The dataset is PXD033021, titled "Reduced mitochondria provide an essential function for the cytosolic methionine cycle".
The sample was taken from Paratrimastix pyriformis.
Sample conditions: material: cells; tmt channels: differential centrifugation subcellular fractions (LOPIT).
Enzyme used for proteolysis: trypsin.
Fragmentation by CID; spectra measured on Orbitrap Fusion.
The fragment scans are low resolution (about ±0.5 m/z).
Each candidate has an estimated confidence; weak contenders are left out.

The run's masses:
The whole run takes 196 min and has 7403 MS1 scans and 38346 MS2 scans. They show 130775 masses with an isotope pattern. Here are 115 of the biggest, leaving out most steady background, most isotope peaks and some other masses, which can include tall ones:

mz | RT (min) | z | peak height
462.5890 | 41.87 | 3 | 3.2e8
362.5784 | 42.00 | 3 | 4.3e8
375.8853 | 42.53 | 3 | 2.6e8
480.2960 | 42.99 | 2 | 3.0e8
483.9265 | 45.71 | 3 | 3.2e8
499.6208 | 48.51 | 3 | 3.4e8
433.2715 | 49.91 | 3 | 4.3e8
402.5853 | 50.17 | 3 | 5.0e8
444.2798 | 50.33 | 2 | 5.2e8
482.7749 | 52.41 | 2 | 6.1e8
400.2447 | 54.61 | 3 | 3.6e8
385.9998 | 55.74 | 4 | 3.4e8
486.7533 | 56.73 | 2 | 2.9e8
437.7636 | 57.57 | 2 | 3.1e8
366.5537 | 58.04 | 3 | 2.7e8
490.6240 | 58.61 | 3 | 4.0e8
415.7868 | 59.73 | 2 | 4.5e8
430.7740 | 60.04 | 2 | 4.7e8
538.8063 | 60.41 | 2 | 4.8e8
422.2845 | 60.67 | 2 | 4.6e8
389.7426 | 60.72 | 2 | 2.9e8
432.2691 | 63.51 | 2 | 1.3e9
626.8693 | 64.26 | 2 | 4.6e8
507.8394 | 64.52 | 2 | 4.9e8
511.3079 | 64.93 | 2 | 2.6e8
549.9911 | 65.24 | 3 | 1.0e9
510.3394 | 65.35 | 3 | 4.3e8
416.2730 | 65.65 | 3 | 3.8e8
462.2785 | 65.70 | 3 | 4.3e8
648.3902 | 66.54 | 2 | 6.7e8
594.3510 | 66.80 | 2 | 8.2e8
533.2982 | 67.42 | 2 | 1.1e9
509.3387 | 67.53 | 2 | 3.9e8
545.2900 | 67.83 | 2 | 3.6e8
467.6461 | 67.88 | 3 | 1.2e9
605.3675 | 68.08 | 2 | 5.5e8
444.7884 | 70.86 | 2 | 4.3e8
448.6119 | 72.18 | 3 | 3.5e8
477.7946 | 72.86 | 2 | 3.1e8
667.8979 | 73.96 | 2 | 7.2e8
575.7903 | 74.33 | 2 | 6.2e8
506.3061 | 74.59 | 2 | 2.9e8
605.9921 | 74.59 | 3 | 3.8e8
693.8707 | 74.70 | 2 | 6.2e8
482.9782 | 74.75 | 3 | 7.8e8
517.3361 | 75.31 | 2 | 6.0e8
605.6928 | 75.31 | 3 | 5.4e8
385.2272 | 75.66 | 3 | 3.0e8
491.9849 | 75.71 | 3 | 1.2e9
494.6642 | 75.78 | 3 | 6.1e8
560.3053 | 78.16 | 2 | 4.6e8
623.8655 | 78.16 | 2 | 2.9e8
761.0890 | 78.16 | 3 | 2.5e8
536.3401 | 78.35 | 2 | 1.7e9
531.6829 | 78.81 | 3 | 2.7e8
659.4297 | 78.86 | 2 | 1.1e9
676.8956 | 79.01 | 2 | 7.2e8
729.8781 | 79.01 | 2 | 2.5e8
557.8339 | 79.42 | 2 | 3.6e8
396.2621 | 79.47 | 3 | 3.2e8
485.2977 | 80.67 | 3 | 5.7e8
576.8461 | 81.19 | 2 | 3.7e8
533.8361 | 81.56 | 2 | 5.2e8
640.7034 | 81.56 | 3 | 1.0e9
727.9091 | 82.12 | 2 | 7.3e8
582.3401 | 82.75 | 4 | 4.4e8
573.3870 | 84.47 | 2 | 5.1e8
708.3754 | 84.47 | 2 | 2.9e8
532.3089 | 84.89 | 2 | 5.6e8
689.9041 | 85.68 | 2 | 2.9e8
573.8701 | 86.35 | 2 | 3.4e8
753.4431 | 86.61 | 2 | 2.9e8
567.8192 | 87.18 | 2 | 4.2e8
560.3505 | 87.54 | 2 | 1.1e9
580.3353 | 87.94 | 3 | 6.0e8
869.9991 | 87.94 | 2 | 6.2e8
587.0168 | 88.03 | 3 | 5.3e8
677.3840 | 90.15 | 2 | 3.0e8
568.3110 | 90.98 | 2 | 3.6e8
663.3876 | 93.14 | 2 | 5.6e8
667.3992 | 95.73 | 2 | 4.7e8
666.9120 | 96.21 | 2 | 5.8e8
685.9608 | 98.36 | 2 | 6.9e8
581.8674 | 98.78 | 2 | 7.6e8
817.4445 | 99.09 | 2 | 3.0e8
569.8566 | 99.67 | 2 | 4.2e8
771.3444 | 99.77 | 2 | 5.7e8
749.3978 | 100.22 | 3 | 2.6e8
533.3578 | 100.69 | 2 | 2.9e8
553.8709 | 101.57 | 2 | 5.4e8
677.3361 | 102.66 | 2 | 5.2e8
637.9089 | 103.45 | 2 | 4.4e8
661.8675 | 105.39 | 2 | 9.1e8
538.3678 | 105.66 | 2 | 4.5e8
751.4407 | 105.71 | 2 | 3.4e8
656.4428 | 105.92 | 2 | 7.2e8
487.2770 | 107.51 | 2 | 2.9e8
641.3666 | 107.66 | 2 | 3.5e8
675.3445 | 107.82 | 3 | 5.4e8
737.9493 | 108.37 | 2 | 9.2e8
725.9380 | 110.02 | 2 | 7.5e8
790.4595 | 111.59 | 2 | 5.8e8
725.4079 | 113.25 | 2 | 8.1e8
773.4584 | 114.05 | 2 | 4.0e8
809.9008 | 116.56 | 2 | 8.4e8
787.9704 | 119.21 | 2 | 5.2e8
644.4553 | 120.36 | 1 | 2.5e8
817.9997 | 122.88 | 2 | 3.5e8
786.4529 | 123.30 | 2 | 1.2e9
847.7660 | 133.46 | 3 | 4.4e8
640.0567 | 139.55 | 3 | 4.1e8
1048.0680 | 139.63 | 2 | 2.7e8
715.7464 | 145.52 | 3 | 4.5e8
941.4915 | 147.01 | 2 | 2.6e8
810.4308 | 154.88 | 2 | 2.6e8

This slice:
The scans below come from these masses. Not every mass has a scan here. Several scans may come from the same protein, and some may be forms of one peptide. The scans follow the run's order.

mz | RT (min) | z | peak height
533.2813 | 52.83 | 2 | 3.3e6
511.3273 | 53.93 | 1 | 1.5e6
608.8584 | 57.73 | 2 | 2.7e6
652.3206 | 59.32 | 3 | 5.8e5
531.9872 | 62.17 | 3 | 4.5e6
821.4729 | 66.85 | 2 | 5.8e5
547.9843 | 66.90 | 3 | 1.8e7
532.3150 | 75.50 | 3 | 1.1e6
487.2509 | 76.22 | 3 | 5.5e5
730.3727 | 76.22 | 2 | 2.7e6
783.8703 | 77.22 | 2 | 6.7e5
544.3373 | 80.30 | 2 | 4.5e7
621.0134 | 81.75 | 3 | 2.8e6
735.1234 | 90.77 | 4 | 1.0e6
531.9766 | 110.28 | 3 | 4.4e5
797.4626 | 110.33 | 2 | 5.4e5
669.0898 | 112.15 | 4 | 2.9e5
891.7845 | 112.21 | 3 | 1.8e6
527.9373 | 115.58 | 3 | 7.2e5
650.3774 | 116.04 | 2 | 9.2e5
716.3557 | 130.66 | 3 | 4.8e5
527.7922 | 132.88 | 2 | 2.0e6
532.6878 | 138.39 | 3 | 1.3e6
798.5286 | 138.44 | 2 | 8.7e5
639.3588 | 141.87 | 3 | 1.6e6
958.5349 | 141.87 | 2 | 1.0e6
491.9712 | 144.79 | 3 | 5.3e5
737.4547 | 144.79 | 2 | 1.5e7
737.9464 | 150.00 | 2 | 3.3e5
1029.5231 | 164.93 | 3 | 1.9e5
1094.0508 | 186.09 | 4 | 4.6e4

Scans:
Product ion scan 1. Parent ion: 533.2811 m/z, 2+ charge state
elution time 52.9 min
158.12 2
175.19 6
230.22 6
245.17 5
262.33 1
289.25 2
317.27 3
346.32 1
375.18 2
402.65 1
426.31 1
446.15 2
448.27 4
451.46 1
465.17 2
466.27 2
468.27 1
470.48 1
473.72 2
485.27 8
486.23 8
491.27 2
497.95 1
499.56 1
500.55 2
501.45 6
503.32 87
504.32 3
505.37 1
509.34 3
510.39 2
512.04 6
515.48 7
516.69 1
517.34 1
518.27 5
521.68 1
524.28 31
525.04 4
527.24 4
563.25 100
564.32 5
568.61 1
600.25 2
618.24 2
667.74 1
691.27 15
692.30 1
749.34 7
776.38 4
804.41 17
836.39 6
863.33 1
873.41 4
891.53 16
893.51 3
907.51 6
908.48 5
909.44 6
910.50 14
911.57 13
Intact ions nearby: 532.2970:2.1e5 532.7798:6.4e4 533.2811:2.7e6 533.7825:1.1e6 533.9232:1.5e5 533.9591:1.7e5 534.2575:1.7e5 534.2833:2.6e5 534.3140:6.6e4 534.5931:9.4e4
Rank 1: (+229.16)-SMDQLSR, very strong, 99%
Protein: Zinc finger protein (PAPYR_8633, A0ABQ8UA48)
Peaks accounted for:
| m/z | ion |
|---|---|
| 563.25 | b3+ |
| 503.32 | y4+ |
| 524.28 | prec-H2O++ |
| 804.41 | b5+ |
| 891.53 | b6+ |
| 691.27 | b4+ |
| 485.27 | y4-H2O+ |
| 749.34 | y6+ |
| 175.19 | y1+ |
| 245.17 | y2-NH3+ |
| 564.32 | b3+ isotope |
| 776.38 | a5+ |
| 873.41 | b6-H2O+ |
| 448.27 | b2+ |
| 504.32 | y4+ isotope |
| 317.27 | b1+ |
| 289.25 | a1+ |
| 618.24 | y5+ |
| 158.12 | y1-NH3+ |
| 692.30 | b4+ isotope |

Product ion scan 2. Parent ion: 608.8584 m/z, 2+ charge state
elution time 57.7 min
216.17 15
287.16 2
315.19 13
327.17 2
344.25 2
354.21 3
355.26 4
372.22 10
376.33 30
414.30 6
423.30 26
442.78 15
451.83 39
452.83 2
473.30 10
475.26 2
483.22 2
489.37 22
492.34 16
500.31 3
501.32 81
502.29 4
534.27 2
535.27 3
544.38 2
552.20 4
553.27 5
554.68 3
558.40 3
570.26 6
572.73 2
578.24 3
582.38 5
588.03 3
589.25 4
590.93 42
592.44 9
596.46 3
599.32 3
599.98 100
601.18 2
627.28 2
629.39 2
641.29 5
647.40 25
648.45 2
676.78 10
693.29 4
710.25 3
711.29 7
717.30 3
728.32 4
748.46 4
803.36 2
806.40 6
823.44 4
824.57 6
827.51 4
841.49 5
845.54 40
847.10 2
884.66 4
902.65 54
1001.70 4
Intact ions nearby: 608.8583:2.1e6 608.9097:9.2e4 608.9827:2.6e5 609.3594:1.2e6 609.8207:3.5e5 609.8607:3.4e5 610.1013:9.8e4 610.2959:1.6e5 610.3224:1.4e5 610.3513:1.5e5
Rank 1: TNVGPTGTLK(+229.16), very strong, 99%
Protein: T-complex protein 1 subunit zeta 2 (PAPYR_10494, A0ABQ8U8P9)
Peaks accounted for:
| m/z | ion |
|---|---|
| 599.98 | prec-H2O++ |
| 501.32 | y8++ |
| 902.65 | y7+ |
| 845.54 | y6+ |
| 451.83 | y7++ |
| 376.33 | y1+ |
| 423.30 | y6++ |
| 647.40 | y4+ |
| 489.37 | y2+ |
| 492.34 | y8-H2O++ |
| 216.17 | b2+ |
| 442.78 | y7-H2O++ |
| 315.19 | b3+ |
| 372.22 | b4+ |
| 711.29 | b8-NH3+ |
| 570.26 | b6+ |
| 841.49 | b9+ |
| 553.27 | b6-NH3+ |
| 823.44 | b9-H2O+ |
| 552.20 | b6-H2O+ |
| 748.46 | y5+ |
| 884.66 | y7-H2O+ |
| 1001.70 | y8+ |
| 827.51 | y6-H2O+ |
| 355.26 | b4-NH3+ |
| 728.32 | b8+ |
| 558.40 | y9++ |
| 599.32 | a7+ |
| 354.21 | b4-H2O+ |
| 627.28 | b7+ |
| 629.39 | y4-H2O+ |
| 344.25 | a4+ |
| 648.45 | y4+ isotope |
| 287.16 | a3+ |

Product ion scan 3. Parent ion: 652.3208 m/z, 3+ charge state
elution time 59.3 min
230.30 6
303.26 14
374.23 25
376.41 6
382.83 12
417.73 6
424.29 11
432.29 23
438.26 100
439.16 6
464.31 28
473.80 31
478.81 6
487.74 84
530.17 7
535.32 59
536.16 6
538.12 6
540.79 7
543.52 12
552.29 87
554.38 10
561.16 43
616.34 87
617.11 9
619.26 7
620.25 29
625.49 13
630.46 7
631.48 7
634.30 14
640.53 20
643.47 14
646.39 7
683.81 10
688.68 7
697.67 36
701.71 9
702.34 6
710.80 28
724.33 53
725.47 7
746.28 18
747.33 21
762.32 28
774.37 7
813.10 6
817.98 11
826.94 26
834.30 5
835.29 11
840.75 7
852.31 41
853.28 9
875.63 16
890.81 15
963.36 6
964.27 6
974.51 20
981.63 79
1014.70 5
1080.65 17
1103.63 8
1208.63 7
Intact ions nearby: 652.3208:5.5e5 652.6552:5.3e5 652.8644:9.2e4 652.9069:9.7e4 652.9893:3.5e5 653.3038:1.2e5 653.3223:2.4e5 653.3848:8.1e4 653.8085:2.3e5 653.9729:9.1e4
Rank 1: (+229.16)-PHAPDQVEQYEEQR, very strong, 99%
Protein: Uncharacterized protein (PAPYR_2284, A0ABQ8USD0)
Peaks accounted for:
| m/z | ion |
|---|---|
| 438.26 | b6++ |
| 552.29 | b8++ |
| 616.34 | b9++ |
| 487.74 | b7++ |
| 981.63 | y7+ |
| 535.32 | b3+ |
| 724.33 | y5+ |
| 561.16 | y4+ |
| 852.31 | y6+ |
| 697.67 | b10++ |
| 710.80 | y11++ |
| 762.32 | b11++ |
| 464.31 | b2+ |
| 826.94 | b12++ |
| 374.23 | b5++ |
| 432.29 | y3+ |
| 747.33 | b5+ |
| 974.51 | b7+ |
| 746.28 | y12++ |
| 1080.65 | y8+ |
| 875.63 | b6+ |
| 890.81 | b13++ |
| 303.26 | y2+ |
| 835.29 | y6-NH3+ |
| 817.98 | b12-H2O++ |
| 853.28 | y6+ isotope |
| 1103.63 | b8+ |
| 1208.63 | y9+ |
| 725.47 | y5+ isotope |
| 646.39 | prec-H2O+++ |
| 540.79 | y8++ |
| 963.36 | y7-H2O+ |
| 536.16 | b3+ isotope |
| 478.81 | b7-H2O++ |
| 834.30 | y6-H2O+ |

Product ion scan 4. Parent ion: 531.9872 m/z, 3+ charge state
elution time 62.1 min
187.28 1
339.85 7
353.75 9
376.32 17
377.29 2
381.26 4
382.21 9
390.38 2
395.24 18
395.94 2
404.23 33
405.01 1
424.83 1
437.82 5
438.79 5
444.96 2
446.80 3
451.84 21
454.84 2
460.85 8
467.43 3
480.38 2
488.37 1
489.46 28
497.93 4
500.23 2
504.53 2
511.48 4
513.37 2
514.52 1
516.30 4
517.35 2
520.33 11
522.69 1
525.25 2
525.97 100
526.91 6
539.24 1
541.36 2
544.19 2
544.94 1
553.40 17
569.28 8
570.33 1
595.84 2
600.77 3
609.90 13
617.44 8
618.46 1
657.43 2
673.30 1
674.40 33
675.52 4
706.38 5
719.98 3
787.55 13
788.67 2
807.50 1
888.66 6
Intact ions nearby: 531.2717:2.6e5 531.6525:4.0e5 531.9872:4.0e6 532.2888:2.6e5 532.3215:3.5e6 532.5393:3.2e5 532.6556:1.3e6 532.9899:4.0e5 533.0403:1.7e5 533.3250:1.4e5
Rank 1: (+229.16)-GPNAHTIGQLK(+229.16), very strong, 99%
Protein: T-complex protein 1 subunit zeta 2 (PAPYR_10494, A0ABQ8U8P9)
Peaks accounted for:
| m/z | ion |
|---|---|
| 525.97 | prec-H2O+++ |
| 404.23 | b6++ |
| 674.40 | y4+ |
| 489.46 | y2+ or b8++ |
| 451.84 | b7-H2O++ |
| 395.24 | b6-H2O++ |
| 553.40 | b9++ |
| 376.32 | y1+ |
| 609.90 | b10++ |
| 787.55 | y5+ |
| 353.75 | b5++ |
| 569.28 | b4+ |
| 617.44 | y3+ |
| 460.85 | b7++ |
| 888.66 | y6+ |
| 706.38 | b5+ |
| 675.52 | y4+ isotope |
| 657.43 | y4-NH3+ |
| 513.37 | y7++ |
| 444.96 | y6++ |
| 788.67 | y5+ isotope |
| 377.29 | y1+ isotope |
| 570.33 | b4+ isotope |
| 618.46 | y3+ isotope |

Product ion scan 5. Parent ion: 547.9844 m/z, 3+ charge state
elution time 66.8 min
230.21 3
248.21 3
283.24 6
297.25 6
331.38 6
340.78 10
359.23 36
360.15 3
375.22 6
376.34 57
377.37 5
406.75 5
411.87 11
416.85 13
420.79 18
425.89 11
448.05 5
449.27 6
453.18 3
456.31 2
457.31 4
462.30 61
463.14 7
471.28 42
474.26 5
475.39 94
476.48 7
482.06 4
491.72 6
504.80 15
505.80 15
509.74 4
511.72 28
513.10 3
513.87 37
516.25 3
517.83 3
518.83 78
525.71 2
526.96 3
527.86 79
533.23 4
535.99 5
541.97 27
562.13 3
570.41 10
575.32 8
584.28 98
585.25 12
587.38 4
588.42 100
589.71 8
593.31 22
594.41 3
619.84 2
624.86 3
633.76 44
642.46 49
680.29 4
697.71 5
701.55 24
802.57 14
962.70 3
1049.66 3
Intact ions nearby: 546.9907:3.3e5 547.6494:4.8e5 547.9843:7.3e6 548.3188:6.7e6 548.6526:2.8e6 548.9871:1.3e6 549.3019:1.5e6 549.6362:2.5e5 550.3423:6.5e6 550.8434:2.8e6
Rank 1: (+229.16)-EPHSC(+57.02)TILVK(+229.16), very strong, 99%
Protein: T-complex protein 1 subunit zeta 2 (PAPYR_10494, A0ABQ8U8P9)
Peaks accounted for:
| m/z | ion |
|---|---|
| 588.42 | y3+ |
| 584.28 | b8++ |
| 475.39 | y2+ |
| 527.86 | b7++ |
| 518.83 | b7-H2O++ |
| 462.30 | b6-H2O++ |
| 376.34 | y1+ |
| 642.46 | y9++ |
| 633.76 | b9++ |
| 471.28 | b6++ |
| 359.23 | b1+ |
| 541.97 | prec-H2O+++ |
| 701.55 | y4+ |
| 593.31 | b3+ |
| 420.79 | b5++ |
| 802.57 | y5+ |
| 411.87 | b5-H2O++ |
| 340.78 | b4++ |
| 570.41 | y3-H2O+ |
| 476.48 | y2+ isotope |
| 297.25 | b3++ |
| 377.37 | y1+ isotope |
| 680.29 | b4+ |
| 457.31 | y2-H2O+ |
| 482.06 | y6++ |
| 962.70 | y6+ |
| 594.41 | b3+ isotope |
| 360.15 | b1+ isotope |
| 1049.66 | y7+ |
| 456.31 | b2+ |

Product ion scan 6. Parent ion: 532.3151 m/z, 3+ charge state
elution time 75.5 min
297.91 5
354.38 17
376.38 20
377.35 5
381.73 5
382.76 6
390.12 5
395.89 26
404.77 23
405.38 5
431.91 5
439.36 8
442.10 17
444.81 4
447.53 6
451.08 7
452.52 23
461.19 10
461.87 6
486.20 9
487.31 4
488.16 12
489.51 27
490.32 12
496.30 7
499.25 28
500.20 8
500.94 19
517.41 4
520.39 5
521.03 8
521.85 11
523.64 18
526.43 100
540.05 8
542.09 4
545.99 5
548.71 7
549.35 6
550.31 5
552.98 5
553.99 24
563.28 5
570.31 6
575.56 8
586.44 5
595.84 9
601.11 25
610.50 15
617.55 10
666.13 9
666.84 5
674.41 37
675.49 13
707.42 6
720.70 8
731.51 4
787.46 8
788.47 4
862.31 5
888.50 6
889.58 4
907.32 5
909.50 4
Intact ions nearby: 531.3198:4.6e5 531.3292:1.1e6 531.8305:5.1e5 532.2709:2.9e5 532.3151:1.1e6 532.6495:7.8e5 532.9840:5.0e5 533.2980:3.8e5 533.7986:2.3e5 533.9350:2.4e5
Relative to scan 4, this peptide measures about 0.98 Da heavier. The peaks in common include scan 4's b7++, y1+, y3+, y4+, y5+, y6+ and y6++.
Rank 1: (+229.16)-GPN(+0.98)AHTIGQLK(+229.16), strong, 95%
Protein: T-complex protein 1 subunit zeta 2 (PAPYR_10494, A0ABQ8U8P9)
Peaks accounted for:
| m/z | ion |
|---|---|
| 526.43 | prec-H2O+++ |
| 674.41 | y4+ |
| 499.25 | b3+ |
| 489.51 | y2+ |
| 395.89 | b6-H2O++ |
| 553.99 | b9++ |
| 404.77 | b6++ or y9+++ |
| 452.52 | b7-H2O++ |
| 376.38 | y1+ |
| 354.38 | b5++ |
| 610.50 | b10++ |
| 675.49 | y4+ isotope |
| 461.19 | b7++ |
| 617.55 | y3+ |
| 787.46 | y5+ |
| 500.20 | b3+ isotope |
| 570.31 | b4+ |
| 707.42 | b5+ |
| 888.50 | y6+ |
| 377.35 | y1+ isotope |
| 788.47 | y5+ isotope |
| 444.81 | y6++ |

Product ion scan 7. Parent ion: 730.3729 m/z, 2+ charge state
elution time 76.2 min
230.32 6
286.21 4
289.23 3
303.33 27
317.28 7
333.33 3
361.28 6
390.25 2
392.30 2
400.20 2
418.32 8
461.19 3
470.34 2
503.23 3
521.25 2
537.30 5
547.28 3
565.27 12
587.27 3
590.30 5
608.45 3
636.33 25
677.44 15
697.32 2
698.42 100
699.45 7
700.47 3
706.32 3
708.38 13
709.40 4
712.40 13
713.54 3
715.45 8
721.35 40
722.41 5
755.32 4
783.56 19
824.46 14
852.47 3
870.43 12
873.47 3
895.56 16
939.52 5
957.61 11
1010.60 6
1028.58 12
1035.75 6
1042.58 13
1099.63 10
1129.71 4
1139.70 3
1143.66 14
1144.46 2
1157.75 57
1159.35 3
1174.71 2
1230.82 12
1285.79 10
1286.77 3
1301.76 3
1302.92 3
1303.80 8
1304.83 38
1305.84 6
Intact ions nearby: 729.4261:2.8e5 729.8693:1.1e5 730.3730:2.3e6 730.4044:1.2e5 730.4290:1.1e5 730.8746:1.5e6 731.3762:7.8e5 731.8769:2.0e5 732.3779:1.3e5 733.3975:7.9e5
Rank 1: (+229.16)-STFAFSSAEQR, very strong, 99%
Protein: T-complex protein 1 subunit zeta 2 (PAPYR_10494, A0ABQ8U8P9)
Peaks accounted for:
| m/z | ion |
|---|---|
| 1157.75 | b9+ |
| 721.35 | prec-H2O++ |
| 303.33 | y2+ |
| 636.33 | b4+ |
| 783.56 | b5+ |
| 895.56 | y8+ |
| 677.44 | y6+ |
| 1143.66 | y10+ |
| 824.46 | y7+ |
| 1042.58 | y9+ |
| 565.27 | b3+ |
| 870.43 | b6+ |
| 1028.58 | b8+ |
| 957.61 | b7+ |
| 1285.79 | b10+ |
| 418.32 | b2+ |
| 317.28 | b1+ |
| 1010.60 | b8-H2O+ |
| 939.52 | b7-H2O+ |
| 590.30 | y5+ |
| 1129.71 | a9+ |
| 286.21 | y2-NH3+ |
| 1139.70 | b9-H2O+ |
| 1286.77 | b10+ isotope |
| 289.23 | a1+ |
| 852.47 | b6-H2O+ |
| 503.23 | y4+ |
| 608.45 | a4+ |

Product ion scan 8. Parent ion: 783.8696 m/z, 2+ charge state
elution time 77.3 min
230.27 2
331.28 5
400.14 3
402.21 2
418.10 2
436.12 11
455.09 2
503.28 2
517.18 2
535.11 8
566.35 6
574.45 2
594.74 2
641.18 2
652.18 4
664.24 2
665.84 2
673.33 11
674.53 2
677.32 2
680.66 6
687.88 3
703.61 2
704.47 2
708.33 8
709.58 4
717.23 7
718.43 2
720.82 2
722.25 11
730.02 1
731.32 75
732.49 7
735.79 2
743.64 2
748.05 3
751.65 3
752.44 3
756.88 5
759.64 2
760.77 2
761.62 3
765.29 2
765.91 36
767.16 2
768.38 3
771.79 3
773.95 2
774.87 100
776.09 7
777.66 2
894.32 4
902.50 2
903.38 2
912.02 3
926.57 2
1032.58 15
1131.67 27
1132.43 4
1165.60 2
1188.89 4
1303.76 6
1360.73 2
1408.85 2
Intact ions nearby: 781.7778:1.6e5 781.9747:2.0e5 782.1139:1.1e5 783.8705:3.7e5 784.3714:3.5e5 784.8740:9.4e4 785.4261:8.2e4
Rank 1: (+229.16)-TATAVDDEVGDGTS, very strong, 99%
Protein: T-complex protein 1 subunit zeta 2 (PAPYR_10494, A0ABQ8U8P9)
Peaks accounted for:
| m/z | ion |
|---|---|
| 774.87 | prec-H2O++ |
| 1131.67 | b9+ |
| 1032.58 | b8+ |
| 673.33 | b5+ |
| 436.12 | y5+ |
| 535.11 | y6+ |
| 1303.76 | b11+ |
| 331.28 | b1+ |
| 1188.89 | b10+ |
| 894.32 | y9+ |
| 402.21 | b2+ |
| 574.45 | b4+ |
| 664.24 | y7+ |
| 1360.73 | b12+ |
| 674.53 | b5+ isotope |

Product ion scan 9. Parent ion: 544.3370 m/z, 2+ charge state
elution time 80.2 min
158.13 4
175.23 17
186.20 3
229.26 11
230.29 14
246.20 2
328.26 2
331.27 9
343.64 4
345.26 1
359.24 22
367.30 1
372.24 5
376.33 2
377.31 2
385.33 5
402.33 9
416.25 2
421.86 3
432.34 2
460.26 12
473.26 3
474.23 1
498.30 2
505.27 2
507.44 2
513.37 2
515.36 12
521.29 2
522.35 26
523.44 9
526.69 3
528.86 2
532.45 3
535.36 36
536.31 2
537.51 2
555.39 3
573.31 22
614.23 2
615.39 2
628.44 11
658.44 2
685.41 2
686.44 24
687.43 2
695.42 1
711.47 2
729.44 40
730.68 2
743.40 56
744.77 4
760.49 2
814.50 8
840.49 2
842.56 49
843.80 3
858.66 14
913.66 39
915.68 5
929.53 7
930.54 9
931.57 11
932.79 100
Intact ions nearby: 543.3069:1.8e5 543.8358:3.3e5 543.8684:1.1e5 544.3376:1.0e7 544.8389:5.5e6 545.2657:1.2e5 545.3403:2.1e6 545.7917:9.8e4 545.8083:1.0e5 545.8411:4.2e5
Rank 1: (+229.16)-ETLLGVAR, very strong, 99%
Protein: T-complex protein 1 subunit zeta 2 (PAPYR_10494, A0ABQ8U8P9)
Peaks accounted for:
| m/z | ion |
|---|---|
| 743.40 | b5+ |
| 842.56 | b6+ |
| 729.44 | y7+ |
| 913.66 | b7+ |
| 535.36 | prec-H2O++ |
| 686.44 | b4+ |
| 359.24 | b1+ |
| 573.31 | b3+ |
| 175.23 | y1+ |
| 515.36 | y5+ |
| 460.26 | b2+ |
| 628.44 | y6+ |
| 402.33 | y4+ |
| 331.27 | a1+ |
| 814.50 | a6+ |
| 385.33 | y4-NH3+ |
| 158.13 | y1-NH3+ |
| 555.39 | b3-H2O+ |
| 246.20 | y2+ |
| 658.44 | a4+ |
| 432.34 | a2+ |
| 328.26 | y3-NH3+ |
| 711.47 | y7-H2O+ |
| 498.30 | y5-NH3+ |
| 687.43 | b4+ isotope |
| 345.26 | y3+ |

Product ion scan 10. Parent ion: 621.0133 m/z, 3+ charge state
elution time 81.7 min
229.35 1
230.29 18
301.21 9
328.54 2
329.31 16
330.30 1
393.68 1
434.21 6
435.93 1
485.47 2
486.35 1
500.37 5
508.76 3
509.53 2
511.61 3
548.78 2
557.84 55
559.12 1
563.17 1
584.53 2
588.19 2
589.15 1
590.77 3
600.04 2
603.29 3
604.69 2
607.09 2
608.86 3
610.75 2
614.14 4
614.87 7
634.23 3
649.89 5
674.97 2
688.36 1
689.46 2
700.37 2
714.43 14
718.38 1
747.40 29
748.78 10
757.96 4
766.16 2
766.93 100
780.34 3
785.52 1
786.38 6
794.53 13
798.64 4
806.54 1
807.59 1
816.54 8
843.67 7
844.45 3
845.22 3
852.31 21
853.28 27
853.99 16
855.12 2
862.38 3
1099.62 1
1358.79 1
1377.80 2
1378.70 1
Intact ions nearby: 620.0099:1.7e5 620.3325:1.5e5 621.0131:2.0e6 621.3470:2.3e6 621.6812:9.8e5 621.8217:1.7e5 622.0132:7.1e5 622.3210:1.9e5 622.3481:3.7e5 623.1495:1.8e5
Rank 1: (+229.16)-VPSK(+229.16)EDIAEC(+57.02)VR, very strong, 99%
Protein: Nitroreductase family (PAPYR_3425, A0ABQ8URP8)
Peaks accounted for:
| m/z | ion |
|---|---|
| 766.93 | y11++ |
| 557.84 | b6++ |
| 747.40 | y6+ |
| 329.31 | b1+ |
| 714.43 | b9++ |
| 794.53 | b10++ |
| 301.21 | a1+ |
| 434.21 | y3+ |
| 500.37 | b5++ |
| 649.89 | b8++ |
| 757.96 | y11-H2O++ |
| 634.23 | y5+ |
| 862.38 | y7+ |
| 511.61 | y11+++ |
| 485.47 | a3+ |

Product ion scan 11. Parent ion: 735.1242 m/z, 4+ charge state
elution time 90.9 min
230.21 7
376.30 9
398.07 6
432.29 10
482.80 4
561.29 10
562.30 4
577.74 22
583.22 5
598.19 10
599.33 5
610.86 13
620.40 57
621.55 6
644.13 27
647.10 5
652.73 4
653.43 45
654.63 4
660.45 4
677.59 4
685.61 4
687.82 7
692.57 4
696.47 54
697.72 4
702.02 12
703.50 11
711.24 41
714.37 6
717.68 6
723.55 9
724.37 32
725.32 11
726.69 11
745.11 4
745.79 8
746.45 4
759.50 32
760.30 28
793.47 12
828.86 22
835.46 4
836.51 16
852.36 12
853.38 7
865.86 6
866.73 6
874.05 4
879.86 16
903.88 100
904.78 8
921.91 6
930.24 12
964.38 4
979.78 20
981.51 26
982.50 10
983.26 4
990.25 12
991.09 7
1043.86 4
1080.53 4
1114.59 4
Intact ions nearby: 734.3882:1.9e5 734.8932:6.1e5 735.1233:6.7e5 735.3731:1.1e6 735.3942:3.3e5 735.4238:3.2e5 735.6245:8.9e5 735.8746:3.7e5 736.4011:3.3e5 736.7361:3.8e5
Relative to scan 3, this peptide measures about 982.53 Da heavier. The peaks in common include scan 3's y3+, y4+, y5+, y6+, y7+, y8+, y11++ and y12++.
Rank 1: (+229.16)-APAELTFPRPHAPDQVEQYEEQR, very strong, 99%
Protein: Uncharacterized protein (PAPYR_2284, A0ABQ8USD0)
Peaks accounted for:
| m/z | ion |
|---|---|
| 620.40 | b15+++ |
| 696.47 | b17+++ |
| 653.43 | b16+++ |
| 711.24 | y11++ |
| 724.37 | y5+ |
| 759.50 | b12++ |
| 981.51 | y7+ |
| 577.74 | b14+++ |
| 836.51 | b20+++ |
| 793.47 | b19+++ |
| 702.02 | y11-H2O++ |
| 990.25 | y16++ |
| 852.36 | y6+ |
| 725.32 | y5+ isotope |
| 432.29 | y3+ |
| 982.50 | y7+ isotope |
| 561.29 | y4+ |
| 853.38 | y6+ isotope |
| 562.30 | y4+ isotope |
| 746.45 | y12++ |
| 1080.53 | y8+ |

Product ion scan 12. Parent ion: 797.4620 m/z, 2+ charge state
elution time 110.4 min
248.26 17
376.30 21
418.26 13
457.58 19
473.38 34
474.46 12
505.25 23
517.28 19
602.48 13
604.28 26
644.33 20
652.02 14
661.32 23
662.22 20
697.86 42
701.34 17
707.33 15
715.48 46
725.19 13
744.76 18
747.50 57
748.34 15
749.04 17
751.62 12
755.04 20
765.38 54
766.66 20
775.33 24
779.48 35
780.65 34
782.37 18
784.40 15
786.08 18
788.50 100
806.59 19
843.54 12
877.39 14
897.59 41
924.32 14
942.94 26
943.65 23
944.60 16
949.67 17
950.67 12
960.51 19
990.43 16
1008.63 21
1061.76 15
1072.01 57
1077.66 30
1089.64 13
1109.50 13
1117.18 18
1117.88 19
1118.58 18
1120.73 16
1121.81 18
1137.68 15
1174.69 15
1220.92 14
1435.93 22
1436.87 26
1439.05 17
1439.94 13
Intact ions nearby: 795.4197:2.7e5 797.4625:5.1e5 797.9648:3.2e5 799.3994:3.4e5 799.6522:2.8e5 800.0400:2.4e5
Rank 1: (+229.16)-STVSLAVGYLAQR, very strong, 99%
Protein: Uncharacterized protein (PAPYR_2284, A0ABQ8USD0)
Peaks accounted for:
| m/z | ion |
|---|---|
| 1077.66 | y10+ |
| 604.28 | b4+ |
| 806.59 | y7+ |
| 517.28 | b3+ |
| 990.43 | y9+ |
| 707.33 | y6+ |
| 877.39 | y8+ |
| 1220.92 | b10+ |
| 418.26 | b2+ |
| 1089.64 | b9-H2O+ |

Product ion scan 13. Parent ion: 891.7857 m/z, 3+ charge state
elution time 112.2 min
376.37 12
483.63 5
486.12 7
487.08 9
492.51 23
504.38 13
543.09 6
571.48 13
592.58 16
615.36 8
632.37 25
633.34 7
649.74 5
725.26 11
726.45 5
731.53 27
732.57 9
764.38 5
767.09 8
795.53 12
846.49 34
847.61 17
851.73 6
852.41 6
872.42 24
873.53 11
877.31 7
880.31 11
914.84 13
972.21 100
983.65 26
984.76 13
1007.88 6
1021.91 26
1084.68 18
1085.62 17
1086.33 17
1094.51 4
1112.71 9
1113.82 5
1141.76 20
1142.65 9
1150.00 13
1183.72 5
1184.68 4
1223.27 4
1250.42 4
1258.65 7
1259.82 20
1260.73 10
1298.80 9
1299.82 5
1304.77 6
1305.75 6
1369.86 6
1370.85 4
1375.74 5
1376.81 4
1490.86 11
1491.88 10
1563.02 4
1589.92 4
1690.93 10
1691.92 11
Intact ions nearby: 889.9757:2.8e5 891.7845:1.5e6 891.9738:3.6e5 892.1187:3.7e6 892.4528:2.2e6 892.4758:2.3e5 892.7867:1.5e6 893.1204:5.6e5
Rank 1: (+229.16)-YTC(+57.02)AFVLGYADAEHDVQQK(+229.16), very strong, 99%
Protein: Nitroreductase family (PAPYR_3425, A0ABQ8URP8)
Peaks accounted for:
| m/z | ion |
|---|---|
| 972.21 | b15++ |
| 846.49 | y5+ |
| 731.53 | y4+ |
| 1021.91 | b16++ |
| 983.65 | y6+ |
| 632.37 | y3+ |
| 872.42 | b5+ |
| 492.51 | y6++ |
| 1141.76 | b8+ |
| 1084.68 | b7+ |
| 847.61 | y5+ isotope |
| 592.58 | y8++ |
| 1150.00 | b18++ |
| 914.84 | b14++ |
| 571.48 | b8++ |
| 504.38 | y2+ |
| 984.76 | y6+ isotope |
| 376.37 | y1+ |
| 795.53 | y12++ |
| 1691.92 | b13+ isotope |
| 1490.86 | b11+ |
| 873.53 | b5+ isotope |
| 725.26 | b4+ |
| 1690.93 | b13+ |
| 1491.88 | b11+ isotope |
| 1142.65 | b8+ isotope |
| 1298.80 | y9+ |
| 732.57 | y4+ isotope |
| 1112.71 | y7+ |
| 767.09 | y11++ |
| 615.36 | y3-NH3+ |
| 633.34 | y3+ isotope |
| 1304.77 | b9+ |
| 1305.75 | b9+ isotope |
| 1369.86 | y10+ |
| 1183.72 | y8+ |
| 1113.82 | y7+ isotope |
| 1299.82 | y9+ isotope |
| 726.45 | b4+ isotope |
| 1375.74 | b10+ |
| 1376.81 | b10+ isotope |
| 1370.85 | y10+ isotope |
| 1184.68 | y8+ isotope |
| 1094.51 | y7-H2O+ |
| 1589.92 | y12+ |

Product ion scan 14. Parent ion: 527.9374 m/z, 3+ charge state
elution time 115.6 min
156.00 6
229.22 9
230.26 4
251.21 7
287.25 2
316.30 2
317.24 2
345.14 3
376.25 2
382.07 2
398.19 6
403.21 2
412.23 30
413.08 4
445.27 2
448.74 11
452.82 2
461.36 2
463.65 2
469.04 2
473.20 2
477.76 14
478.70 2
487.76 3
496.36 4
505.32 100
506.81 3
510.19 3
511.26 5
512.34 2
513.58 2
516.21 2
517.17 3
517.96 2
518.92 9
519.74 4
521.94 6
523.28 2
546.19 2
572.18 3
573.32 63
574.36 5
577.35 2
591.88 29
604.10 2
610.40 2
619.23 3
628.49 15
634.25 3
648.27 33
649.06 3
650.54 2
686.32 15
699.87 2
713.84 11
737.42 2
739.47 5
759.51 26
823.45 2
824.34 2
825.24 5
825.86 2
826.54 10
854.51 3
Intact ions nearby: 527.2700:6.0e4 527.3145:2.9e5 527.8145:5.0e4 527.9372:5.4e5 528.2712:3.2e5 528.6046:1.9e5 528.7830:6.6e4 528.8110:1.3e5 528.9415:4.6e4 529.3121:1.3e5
Rank 1: (+229.16)-DLDLHMVEIMH, very strong, 99%
Protein: T-complex protein 1 subunit zeta 2 (PAPYR_10494, A0ABQ8U8P9)
Peaks accounted for:
| m/z | ion |
|---|---|
| 505.32 | y8++ |
| 573.32 | b3+ |
| 648.27 | b9++ |
| 412.23 | b5++ |
| 591.88 | b8++ |
| 759.51 | y6+ |
| 628.49 | y5+ |
| 686.32 | b4+ |
| 477.76 | b6++ |
| 713.84 | b10++ |
| 448.74 | y7++ |
| 156.00 | y1+ |
| 574.36 | b3+ isotope |
| 511.26 | y4-H2O+ |
| 619.23 | y10++ |
| 345.14 | b1+ |
| 317.24 | a1+ |
| 512.34 | y4-H2O+ isotope |

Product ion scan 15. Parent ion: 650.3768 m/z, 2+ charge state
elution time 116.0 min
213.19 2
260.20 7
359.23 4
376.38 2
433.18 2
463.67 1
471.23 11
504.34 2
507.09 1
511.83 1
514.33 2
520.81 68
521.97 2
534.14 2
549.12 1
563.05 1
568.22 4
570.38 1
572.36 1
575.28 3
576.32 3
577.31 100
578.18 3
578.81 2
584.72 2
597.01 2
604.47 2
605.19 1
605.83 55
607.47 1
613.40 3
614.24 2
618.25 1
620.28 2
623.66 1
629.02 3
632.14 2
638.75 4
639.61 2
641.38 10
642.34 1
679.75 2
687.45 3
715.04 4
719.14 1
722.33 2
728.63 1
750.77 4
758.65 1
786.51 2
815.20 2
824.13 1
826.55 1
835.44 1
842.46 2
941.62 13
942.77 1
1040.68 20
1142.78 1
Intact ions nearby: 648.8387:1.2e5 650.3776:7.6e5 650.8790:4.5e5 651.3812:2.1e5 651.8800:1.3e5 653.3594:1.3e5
Rank 1: (+229.16)-NAVVDGGVVLGA, strong, 90%
Protein: T-complex protein 1 subunit zeta 2 (PAPYR_10494, A0ABQ8U8P9)
Peaks accounted for:
| m/z | ion |
|---|---|
| 1040.68 | b9+ |
| 941.62 | b8+ |
| 641.38 | prec-H2O++ |
| 260.20 | y3+ |
| 359.23 | y4+ |
| 687.45 | y8+ |
| 613.40 | b4+ |
| 786.51 | y9+ |
| 514.33 | b3+ |
| 942.77 | b8+ isotope |

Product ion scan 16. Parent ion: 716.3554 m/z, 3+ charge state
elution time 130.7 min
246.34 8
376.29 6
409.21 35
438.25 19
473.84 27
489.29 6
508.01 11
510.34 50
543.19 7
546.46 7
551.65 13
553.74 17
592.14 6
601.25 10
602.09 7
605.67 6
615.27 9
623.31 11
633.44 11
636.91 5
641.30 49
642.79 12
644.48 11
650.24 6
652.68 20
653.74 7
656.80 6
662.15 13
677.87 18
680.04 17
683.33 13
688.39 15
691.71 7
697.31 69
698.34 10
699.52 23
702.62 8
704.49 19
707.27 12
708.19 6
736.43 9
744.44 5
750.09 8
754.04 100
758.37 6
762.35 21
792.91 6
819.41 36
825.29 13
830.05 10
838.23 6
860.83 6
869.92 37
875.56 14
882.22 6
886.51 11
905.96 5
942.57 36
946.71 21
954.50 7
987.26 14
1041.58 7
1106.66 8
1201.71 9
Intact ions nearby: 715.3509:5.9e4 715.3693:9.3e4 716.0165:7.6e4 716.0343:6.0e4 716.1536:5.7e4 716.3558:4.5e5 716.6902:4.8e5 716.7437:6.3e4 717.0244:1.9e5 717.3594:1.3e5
Rank 1: (+229.16)-GAGAFELAC(+57.02)SEALMTYAR, very strong, 99%
Protein: T-complex protein 1 subunit zeta 2 (PAPYR_10494, A0ABQ8U8P9)
Peaks accounted for:
| m/z | ion |
|---|---|
| 754.04 | b13++ |
| 697.31 | b12++ |
| 510.34 | y4+ |
| 641.30 | y5+ |
| 869.92 | b15++ |
| 942.57 | b16-H2O++ |
| 819.41 | b14++ |
| 409.21 | y3+ |
| 762.35 | b6+ |
| 946.71 | b8+ |
| 553.74 | b9++ |
| 688.39 | b12-H2O++ |
| 987.26 | b17++ |
| 875.56 | b7+ |
| 662.15 | b11++ |
| 825.29 | y7+ |
| 633.44 | b5+ |
| 623.31 | y5-H2O+ |
| 886.51 | y16-H2O++ |
| 601.25 | y10++ |
| 1201.71 | y10+ |
| 615.27 | b5-H2O+ |
| 736.43 | y6-H2O+ |
| 1106.66 | b9+ |
| 246.34 | y2+ |
| 954.50 | y8+ |
| 1041.58 | y9+ |
| 636.91 | y11++ |
| 744.44 | b6-H2O+ |

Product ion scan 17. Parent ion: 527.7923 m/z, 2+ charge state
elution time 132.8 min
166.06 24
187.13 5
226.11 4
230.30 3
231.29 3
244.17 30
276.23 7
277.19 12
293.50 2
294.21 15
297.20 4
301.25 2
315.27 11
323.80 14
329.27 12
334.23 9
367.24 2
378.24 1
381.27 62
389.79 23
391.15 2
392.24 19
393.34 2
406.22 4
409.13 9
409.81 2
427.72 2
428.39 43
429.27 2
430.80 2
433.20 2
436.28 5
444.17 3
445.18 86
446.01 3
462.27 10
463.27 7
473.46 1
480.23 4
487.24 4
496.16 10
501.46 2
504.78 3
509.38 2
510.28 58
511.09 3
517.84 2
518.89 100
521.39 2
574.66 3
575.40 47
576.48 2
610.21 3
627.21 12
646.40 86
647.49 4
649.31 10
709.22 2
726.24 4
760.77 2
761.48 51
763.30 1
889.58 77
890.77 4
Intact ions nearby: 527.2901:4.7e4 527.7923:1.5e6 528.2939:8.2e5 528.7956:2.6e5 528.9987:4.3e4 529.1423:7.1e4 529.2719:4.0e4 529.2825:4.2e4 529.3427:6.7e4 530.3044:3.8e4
Rank 1: (+229.16)-VVFADQF, very strong, 99%
Protein: Nitroreductase family (PAPYR_3425, A0ABQ8URP8)
Peaks accounted for:
| m/z | ion |
|---|---|
| 518.89 | prec-H2O++ |
| 646.40 | b4+ |
| 889.58 | b6+ |
| 761.48 | b5+ |
| 575.40 | b3+ |
| 428.39 | b2+ |
| 166.06 | y1+ |
| 392.24 | y3-NH3+ |
| 294.21 | y2+ |
| 277.19 | y2-NH3+ |
| 627.21 | y5+ |
| 329.27 | b1+ |
| 462.27 | y4-H2O+ |
| 409.13 | y3+ |
| 276.23 | y2-H2O+ |
| 647.49 | b4+ isotope |
| 480.23 | y4+ |
| 890.77 | b6+ isotope |
| 610.21 | y5-NH3+ |
| 393.34 | y3-NH3+ isotope |
| 301.25 | a1+ |
| 576.48 | b3+ isotope |
| 429.27 | b2+ isotope |

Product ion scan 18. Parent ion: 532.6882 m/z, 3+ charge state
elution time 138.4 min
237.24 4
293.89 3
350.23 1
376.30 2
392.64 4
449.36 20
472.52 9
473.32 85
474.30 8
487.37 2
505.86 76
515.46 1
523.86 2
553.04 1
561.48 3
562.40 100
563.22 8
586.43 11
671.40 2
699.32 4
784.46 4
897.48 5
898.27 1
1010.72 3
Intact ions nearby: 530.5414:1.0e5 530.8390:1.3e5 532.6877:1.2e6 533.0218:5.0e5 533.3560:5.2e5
Rank 1: (+229.16)-AVAEALLIIPK(+229.16), very strong, 99%
Protein: T-complex protein 1 subunit zeta 2 (PAPYR_10494, A0ABQ8U8P9)
Peaks accounted for:
| m/z | ion |
|---|---|
| 562.40 | b9++ |
| 473.32 | y2+ |
| 505.86 | b8++ |
| 449.36 | b7++ |
| 586.43 | y3+ |
| 474.30 | y2+ isotope |
| 897.48 | b7+ |
| 784.46 | b6+ |
| 237.24 | y2++ |
| 392.64 | b6++ |
| 1010.72 | b8+ |
| 293.89 | y3++ |
| 671.40 | b5+ |
| 376.30 | y1+ |

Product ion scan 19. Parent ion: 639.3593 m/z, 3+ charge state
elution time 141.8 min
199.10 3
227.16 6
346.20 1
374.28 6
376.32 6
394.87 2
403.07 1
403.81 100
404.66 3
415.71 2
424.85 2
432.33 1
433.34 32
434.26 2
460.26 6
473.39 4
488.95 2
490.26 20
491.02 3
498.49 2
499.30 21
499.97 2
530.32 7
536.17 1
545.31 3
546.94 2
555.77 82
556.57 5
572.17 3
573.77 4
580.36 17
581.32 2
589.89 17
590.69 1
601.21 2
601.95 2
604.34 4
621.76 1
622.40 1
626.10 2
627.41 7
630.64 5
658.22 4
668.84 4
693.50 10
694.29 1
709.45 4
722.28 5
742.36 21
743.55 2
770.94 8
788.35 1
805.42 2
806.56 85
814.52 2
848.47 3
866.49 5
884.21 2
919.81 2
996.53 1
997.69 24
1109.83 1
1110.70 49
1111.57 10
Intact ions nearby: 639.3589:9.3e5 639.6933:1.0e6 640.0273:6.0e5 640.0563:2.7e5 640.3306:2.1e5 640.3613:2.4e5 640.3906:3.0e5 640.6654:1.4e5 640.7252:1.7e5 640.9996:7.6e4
Rank 1: (+229.16)-LSFTSTMIPEFGK(+229.16), very strong, 99%
Protein: Zinc finger protein (PAPYR_8633, A0ABQ8UA48)
Peaks accounted for:
| m/z | ion |
|---|---|
| 403.81 | y5++ |
| 806.56 | y5+ |
| 555.77 | b8++ |
| 1110.70 | b8+ |
| 433.34 | y2+ |
| 997.69 | b7+ |
| 742.36 | b11++ |
| 499.30 | b7++ |
| 490.26 | b7-H2O++ |
| 580.36 | y3+ |
| 1111.57 | b8+ isotope |
| 770.94 | b12++ |
| 460.26 | y6++ |
| 376.32 | y1+ |
| 866.49 | b6+ |
| 604.34 | b9++ |
| 709.45 | y4+ |
| 668.84 | b10++ |
| 848.47 | b6-H2O+ |
| 424.85 | b6-H2O++ |
| 546.94 | b8-H2O++ |
| 434.26 | y2+ isotope |
| 581.32 | y3+ isotope |

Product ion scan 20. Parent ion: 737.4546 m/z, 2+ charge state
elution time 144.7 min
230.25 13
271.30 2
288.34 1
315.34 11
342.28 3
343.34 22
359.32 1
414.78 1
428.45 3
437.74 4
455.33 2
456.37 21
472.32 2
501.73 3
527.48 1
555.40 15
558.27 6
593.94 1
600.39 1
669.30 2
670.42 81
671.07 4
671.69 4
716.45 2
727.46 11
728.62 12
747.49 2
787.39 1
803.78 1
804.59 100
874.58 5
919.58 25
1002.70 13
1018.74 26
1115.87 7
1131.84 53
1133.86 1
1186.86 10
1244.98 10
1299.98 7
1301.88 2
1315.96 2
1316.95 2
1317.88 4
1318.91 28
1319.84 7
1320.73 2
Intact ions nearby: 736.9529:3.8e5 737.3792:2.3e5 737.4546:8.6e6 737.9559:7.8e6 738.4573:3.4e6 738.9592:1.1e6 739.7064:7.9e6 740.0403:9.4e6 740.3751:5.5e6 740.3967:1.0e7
Rank 1: (+229.16)-ILVDGFQLALR, very strong, 99%
Protein: T-complex protein 1 subunit zeta 2 (PAPYR_10494, A0ABQ8U8P9)
Peaks accounted for:
| m/z | ion |
|---|---|
| 804.59 | y7+ |
| 670.42 | b4+ |
| 1131.84 | y10+ |
| 1018.74 | y9+ |
| 919.58 | y8+ |
| 343.34 | b1+ |
| 456.37 | b2+ |
| 555.40 | b3+ |
| 1002.70 | b7+ |
| 728.62 | prec-H2O++ |
| 315.34 | a1+ |
| 727.46 | b5+ |
| 1186.86 | b9+ |
| 1299.98 | b10+ |
| 1115.87 | b8+ |
| 874.58 | b6+ |
| 342.28 | y3-NH3+ |
| 428.45 | a2+ |
| 747.49 | y6+ |
| 472.32 | y4+ |
| 527.48 | a3+ |
| 359.32 | y3+ |
| 288.34 | y2+ |

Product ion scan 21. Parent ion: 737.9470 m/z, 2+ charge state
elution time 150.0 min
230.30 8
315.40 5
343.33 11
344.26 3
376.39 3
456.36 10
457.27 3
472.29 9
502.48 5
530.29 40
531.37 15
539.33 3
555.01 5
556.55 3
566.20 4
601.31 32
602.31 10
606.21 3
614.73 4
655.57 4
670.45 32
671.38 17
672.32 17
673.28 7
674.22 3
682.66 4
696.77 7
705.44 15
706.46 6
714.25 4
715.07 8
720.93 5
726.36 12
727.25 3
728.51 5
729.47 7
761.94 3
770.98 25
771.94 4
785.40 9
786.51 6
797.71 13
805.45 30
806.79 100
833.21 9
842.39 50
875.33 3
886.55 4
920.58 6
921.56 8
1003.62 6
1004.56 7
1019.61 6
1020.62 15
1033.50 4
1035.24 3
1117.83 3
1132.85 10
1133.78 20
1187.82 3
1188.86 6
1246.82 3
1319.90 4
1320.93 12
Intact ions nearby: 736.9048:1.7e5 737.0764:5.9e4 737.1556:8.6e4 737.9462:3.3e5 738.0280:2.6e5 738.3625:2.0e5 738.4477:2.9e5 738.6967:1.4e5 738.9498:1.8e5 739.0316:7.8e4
Compared with scan 20, this peptide measures about 0.98 Da heavier. The peaks in common include that scan's b1+, b2+, b4+ and y4+.
Rank 1: (+229.16)-ILVDGFQ(+0.98)LALR, strong, 95%
Protein: T-complex protein 1 subunit zeta 2 (PAPYR_10494, A0ABQ8U8P9)
Peaks accounted for:
| m/z | ion |
|---|---|
| 601.31 | y5+ |
| 670.45 | b4+ |
| 805.45 | y7+ |
| 671.38 | b4+ isotope |
| 343.33 | b1+ |
| 456.36 | b2+ |
| 602.31 | y5+ isotope |
| 472.29 | y4+ |
| 1003.62 | b7+ |
| 1019.61 | y9+ |
| 920.58 | y8+ |
| 315.40 | a1+ |
| 457.27 | b2+ isotope |
| 1187.82 | b9+ |

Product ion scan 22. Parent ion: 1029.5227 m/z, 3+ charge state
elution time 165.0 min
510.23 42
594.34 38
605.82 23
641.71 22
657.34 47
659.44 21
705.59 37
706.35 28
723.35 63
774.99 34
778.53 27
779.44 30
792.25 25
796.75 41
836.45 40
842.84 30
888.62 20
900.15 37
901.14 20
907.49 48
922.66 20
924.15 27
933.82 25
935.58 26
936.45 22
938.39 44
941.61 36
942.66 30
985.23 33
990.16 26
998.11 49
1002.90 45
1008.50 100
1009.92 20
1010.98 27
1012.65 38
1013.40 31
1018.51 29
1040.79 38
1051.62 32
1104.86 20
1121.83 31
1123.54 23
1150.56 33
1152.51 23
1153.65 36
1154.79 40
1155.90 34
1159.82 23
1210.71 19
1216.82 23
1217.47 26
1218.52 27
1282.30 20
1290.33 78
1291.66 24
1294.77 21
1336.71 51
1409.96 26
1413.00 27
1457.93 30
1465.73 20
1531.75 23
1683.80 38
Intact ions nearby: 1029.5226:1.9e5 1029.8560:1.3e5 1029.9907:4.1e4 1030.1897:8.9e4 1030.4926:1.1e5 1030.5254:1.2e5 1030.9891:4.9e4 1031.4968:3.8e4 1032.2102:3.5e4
Rank 1: (+229.16)-NAVVDGGVVLGAGAFELAC(+57.02)SEALM(+15.99)TYAR, strong, 90%
Protein: T-complex protein 1 subunit zeta 2 (PAPYR_10494, A0ABQ8U8P9)
Peaks accounted for:
| m/z | ion |
|---|---|
| 1336.71 | y26++ |
| 657.34 | y5+ |
| 510.23 | y4+ |
| 1040.79 | b9+ |
| 705.59 | b14++ |
| 900.15 | b17++ |
| 1153.65 | b10+ |
| 941.61 | b8+ |
| 1217.47 | y10+ |
| 935.58 | b18++ |
| 1409.96 | b14+ |
| 1123.54 | b21++ or y21++ |
| 1210.71 | b11+ |

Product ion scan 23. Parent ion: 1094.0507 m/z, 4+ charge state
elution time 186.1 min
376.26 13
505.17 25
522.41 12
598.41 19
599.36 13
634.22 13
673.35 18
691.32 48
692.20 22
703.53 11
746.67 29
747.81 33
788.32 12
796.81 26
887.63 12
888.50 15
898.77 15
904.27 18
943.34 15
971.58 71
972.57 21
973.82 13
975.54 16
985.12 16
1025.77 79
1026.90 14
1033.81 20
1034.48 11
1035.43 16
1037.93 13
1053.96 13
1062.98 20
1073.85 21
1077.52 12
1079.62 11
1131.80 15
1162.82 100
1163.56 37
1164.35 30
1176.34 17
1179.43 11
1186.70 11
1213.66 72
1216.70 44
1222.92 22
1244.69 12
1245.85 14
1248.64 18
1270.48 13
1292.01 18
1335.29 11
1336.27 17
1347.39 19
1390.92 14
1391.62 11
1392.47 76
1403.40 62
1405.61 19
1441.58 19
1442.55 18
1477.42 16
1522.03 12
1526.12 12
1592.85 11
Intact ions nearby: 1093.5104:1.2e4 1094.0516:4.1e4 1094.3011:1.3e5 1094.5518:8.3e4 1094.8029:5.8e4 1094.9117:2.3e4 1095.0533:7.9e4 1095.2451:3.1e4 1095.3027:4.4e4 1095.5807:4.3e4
Rank 1: (+229.16)-LALAC(+57.02)GGVC(+57.02)C(+57.02)NSVDELTPEVLGYAGLVYEQTLGEEK(+229.16), strong, 90%
Protein: T-complex protein 1 subunit zeta 2 (PAPYR_10494, A0ABQ8U8P9)
Peaks accounted for:
| m/z | ion |
|---|---|
| 1162.82 | y19++ or y8+ |
| 1025.77 | b17++ |
| 971.58 | b8+ |
| 691.32 | y4+ |
| 505.17 | y2+ |
| 692.20 | y4+ isotope |
| 972.57 | b8+ isotope |
| 1033.81 | y7+ |
| 1405.61 | b11+ |
| 1441.58 | y24++ |
| 598.41 | b4+ |
| 673.35 | y4-H2O+ |
| 888.50 | y6-NH3+ |
| 376.26 | y1+ |
| 634.22 | y3+ |
| 1244.69 | b21++ |
| 1391.62 | y23++ |

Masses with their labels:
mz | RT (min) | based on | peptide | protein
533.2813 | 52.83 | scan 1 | (+229.16)-SMDQLSR | Zinc finger protein (A0ABQ8UA48)
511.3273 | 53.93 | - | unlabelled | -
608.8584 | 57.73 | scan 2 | TNVGPTGTLK(+229.16) | T-complex protein 1 subunit zeta 2 (A0ABQ8U8P9)
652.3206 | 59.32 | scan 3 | (+229.16)-PHAPDQVEQYEEQR | Uncharacterized protein (A0ABQ8USD0)
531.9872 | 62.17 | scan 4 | (+229.16)-GPNAHTIGQLK(+229.16) | T-complex protein 1 subunit zeta 2 (A0ABQ8U8P9)
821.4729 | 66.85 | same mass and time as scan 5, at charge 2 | (+229.16)-EPHSC(+57.02)TILVK(+229.16) | T-complex protein 1 subunit zeta 2 (A0ABQ8U8P9)
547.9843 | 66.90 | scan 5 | (+229.16)-EPHSC(+57.02)TILVK(+229.16) | T-complex protein 1 subunit zeta 2 (A0ABQ8U8P9)
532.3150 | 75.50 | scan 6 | (+229.16)-GPN(+0.98)AHTIGQLK(+229.16) | T-complex protein 1 subunit zeta 2 (A0ABQ8U8P9)
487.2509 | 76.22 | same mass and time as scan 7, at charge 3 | (+229.16)-STFAFSSAEQR | T-complex protein 1 subunit zeta 2 (A0ABQ8U8P9)
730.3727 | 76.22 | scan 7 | (+229.16)-STFAFSSAEQR | T-complex protein 1 subunit zeta 2 (A0ABQ8U8P9)
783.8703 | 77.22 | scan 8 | (+229.16)-TATAVDDEVGDGTS | T-complex protein 1 subunit zeta 2 (A0ABQ8U8P9)
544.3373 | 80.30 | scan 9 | (+229.16)-ETLLGVAR | T-complex protein 1 subunit zeta 2 (A0ABQ8U8P9)
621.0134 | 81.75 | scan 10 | (+229.16)-VPSK(+229.16)EDIAEC(+57.02)VR | Nitroreductase family (A0ABQ8URP8)
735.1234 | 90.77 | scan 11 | (+229.16)-APAELTFPRPHAPDQVEQYEEQR | Uncharacterized protein (A0ABQ8USD0)
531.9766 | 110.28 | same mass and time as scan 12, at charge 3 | (+229.16)-STVSLAVGYLAQR | Uncharacterized protein (A0ABQ8USD0)
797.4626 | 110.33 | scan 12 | (+229.16)-STVSLAVGYLAQR | Uncharacterized protein (A0ABQ8USD0)
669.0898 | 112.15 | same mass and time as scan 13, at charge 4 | (+229.16)-YTC(+57.02)AFVLGYADAEHDVQQK(+229.16) | Nitroreductase family (A0ABQ8URP8)
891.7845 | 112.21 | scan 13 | (+229.16)-YTC(+57.02)AFVLGYADAEHDVQQK(+229.16) | Nitroreductase family (A0ABQ8URP8)
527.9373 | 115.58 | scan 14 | (+229.16)-DLDLHMVEIMH | T-complex protein 1 subunit zeta 2 (A0ABQ8U8P9)
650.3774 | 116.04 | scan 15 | (+229.16)-NAVVDGGVVLGA | T-complex protein 1 subunit zeta 2 (A0ABQ8U8P9)
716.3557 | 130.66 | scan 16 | (+229.16)-GAGAFELAC(+57.02)SEALMTYAR | T-complex protein 1 subunit zeta 2 (A0ABQ8U8P9)
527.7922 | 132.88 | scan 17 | (+229.16)-VVFADQF | Nitroreductase family (A0ABQ8URP8)
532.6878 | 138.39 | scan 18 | (+229.16)-AVAEALLIIPK(+229.16) | T-complex protein 1 subunit zeta 2 (A0ABQ8U8P9)
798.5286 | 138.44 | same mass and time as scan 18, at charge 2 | (+229.16)-AVAEALLIIPK(+229.16) | T-complex protein 1 subunit zeta 2 (A0ABQ8U8P9)
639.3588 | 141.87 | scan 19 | (+229.16)-LSFTSTMIPEFGK(+229.16) | Zinc finger protein (A0ABQ8UA48)
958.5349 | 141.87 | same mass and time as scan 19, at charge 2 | (+229.16)-LSFTSTMIPEFGK(+229.16) | Zinc finger protein (A0ABQ8UA48)
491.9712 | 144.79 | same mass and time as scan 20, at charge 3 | (+229.16)-ILVDGFQLALR | T-complex protein 1 subunit zeta 2 (A0ABQ8U8P9)
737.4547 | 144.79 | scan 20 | (+229.16)-ILVDGFQLALR | T-complex protein 1 subunit zeta 2 (A0ABQ8U8P9)
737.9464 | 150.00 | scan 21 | (+229.16)-ILVDGFQ(+0.98)LALR | T-complex protein 1 subunit zeta 2 (A0ABQ8U8P9)
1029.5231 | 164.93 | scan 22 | (+229.16)-NAVVDGGVVLGAGAFELAC(+57.02)SEALM(+15.99)TYAR | T-complex protein 1 subunit zeta 2 (A0ABQ8U8P9)
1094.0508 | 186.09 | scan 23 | (+229.16)-LALAC(+57.02)GGVC(+57.02)C(+57.02)NSVDELTPEVLGYAGLVYEQTLGEEK(+229.16) | T-complex protein 1 subunit zeta 2 (A0ABQ8U8P9)

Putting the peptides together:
- Scans 1 and 19: 2 peptides of Zinc finger protein (PAPYR_8633, A0ABQ8UA48). These scans cover residues 521-540 of its 857 residues.
- Scans 2, 4, 5, 6, 7, 8, 9, 14, 15, 16, 18, 20, 21, 22 and 23: 13 peptides of T-complex protein 1 subunit zeta 2 (PAPYR_10494, A0ABQ8U8P9). These scans cover residues 23-32, 67-80, 105-115, 133-140, 173-183, 234-244, 311-346, 355-375, 387-414 and 426-436 of its 520 residues.
- Scans 3, 11 and 12: 3 peptides of Uncharacterized protein (PAPYR_2284, A0ABQ8USD0). These scans cover residues 71-83 and 256-278 of its 908 residues.
- Scans 10, 13 and 17: 3 peptides of Nitroreductase family (PAPYR_3425, A0ABQ8URP8). These scans cover residues 36-47, 192-210 and 219-225 of its 225 residues.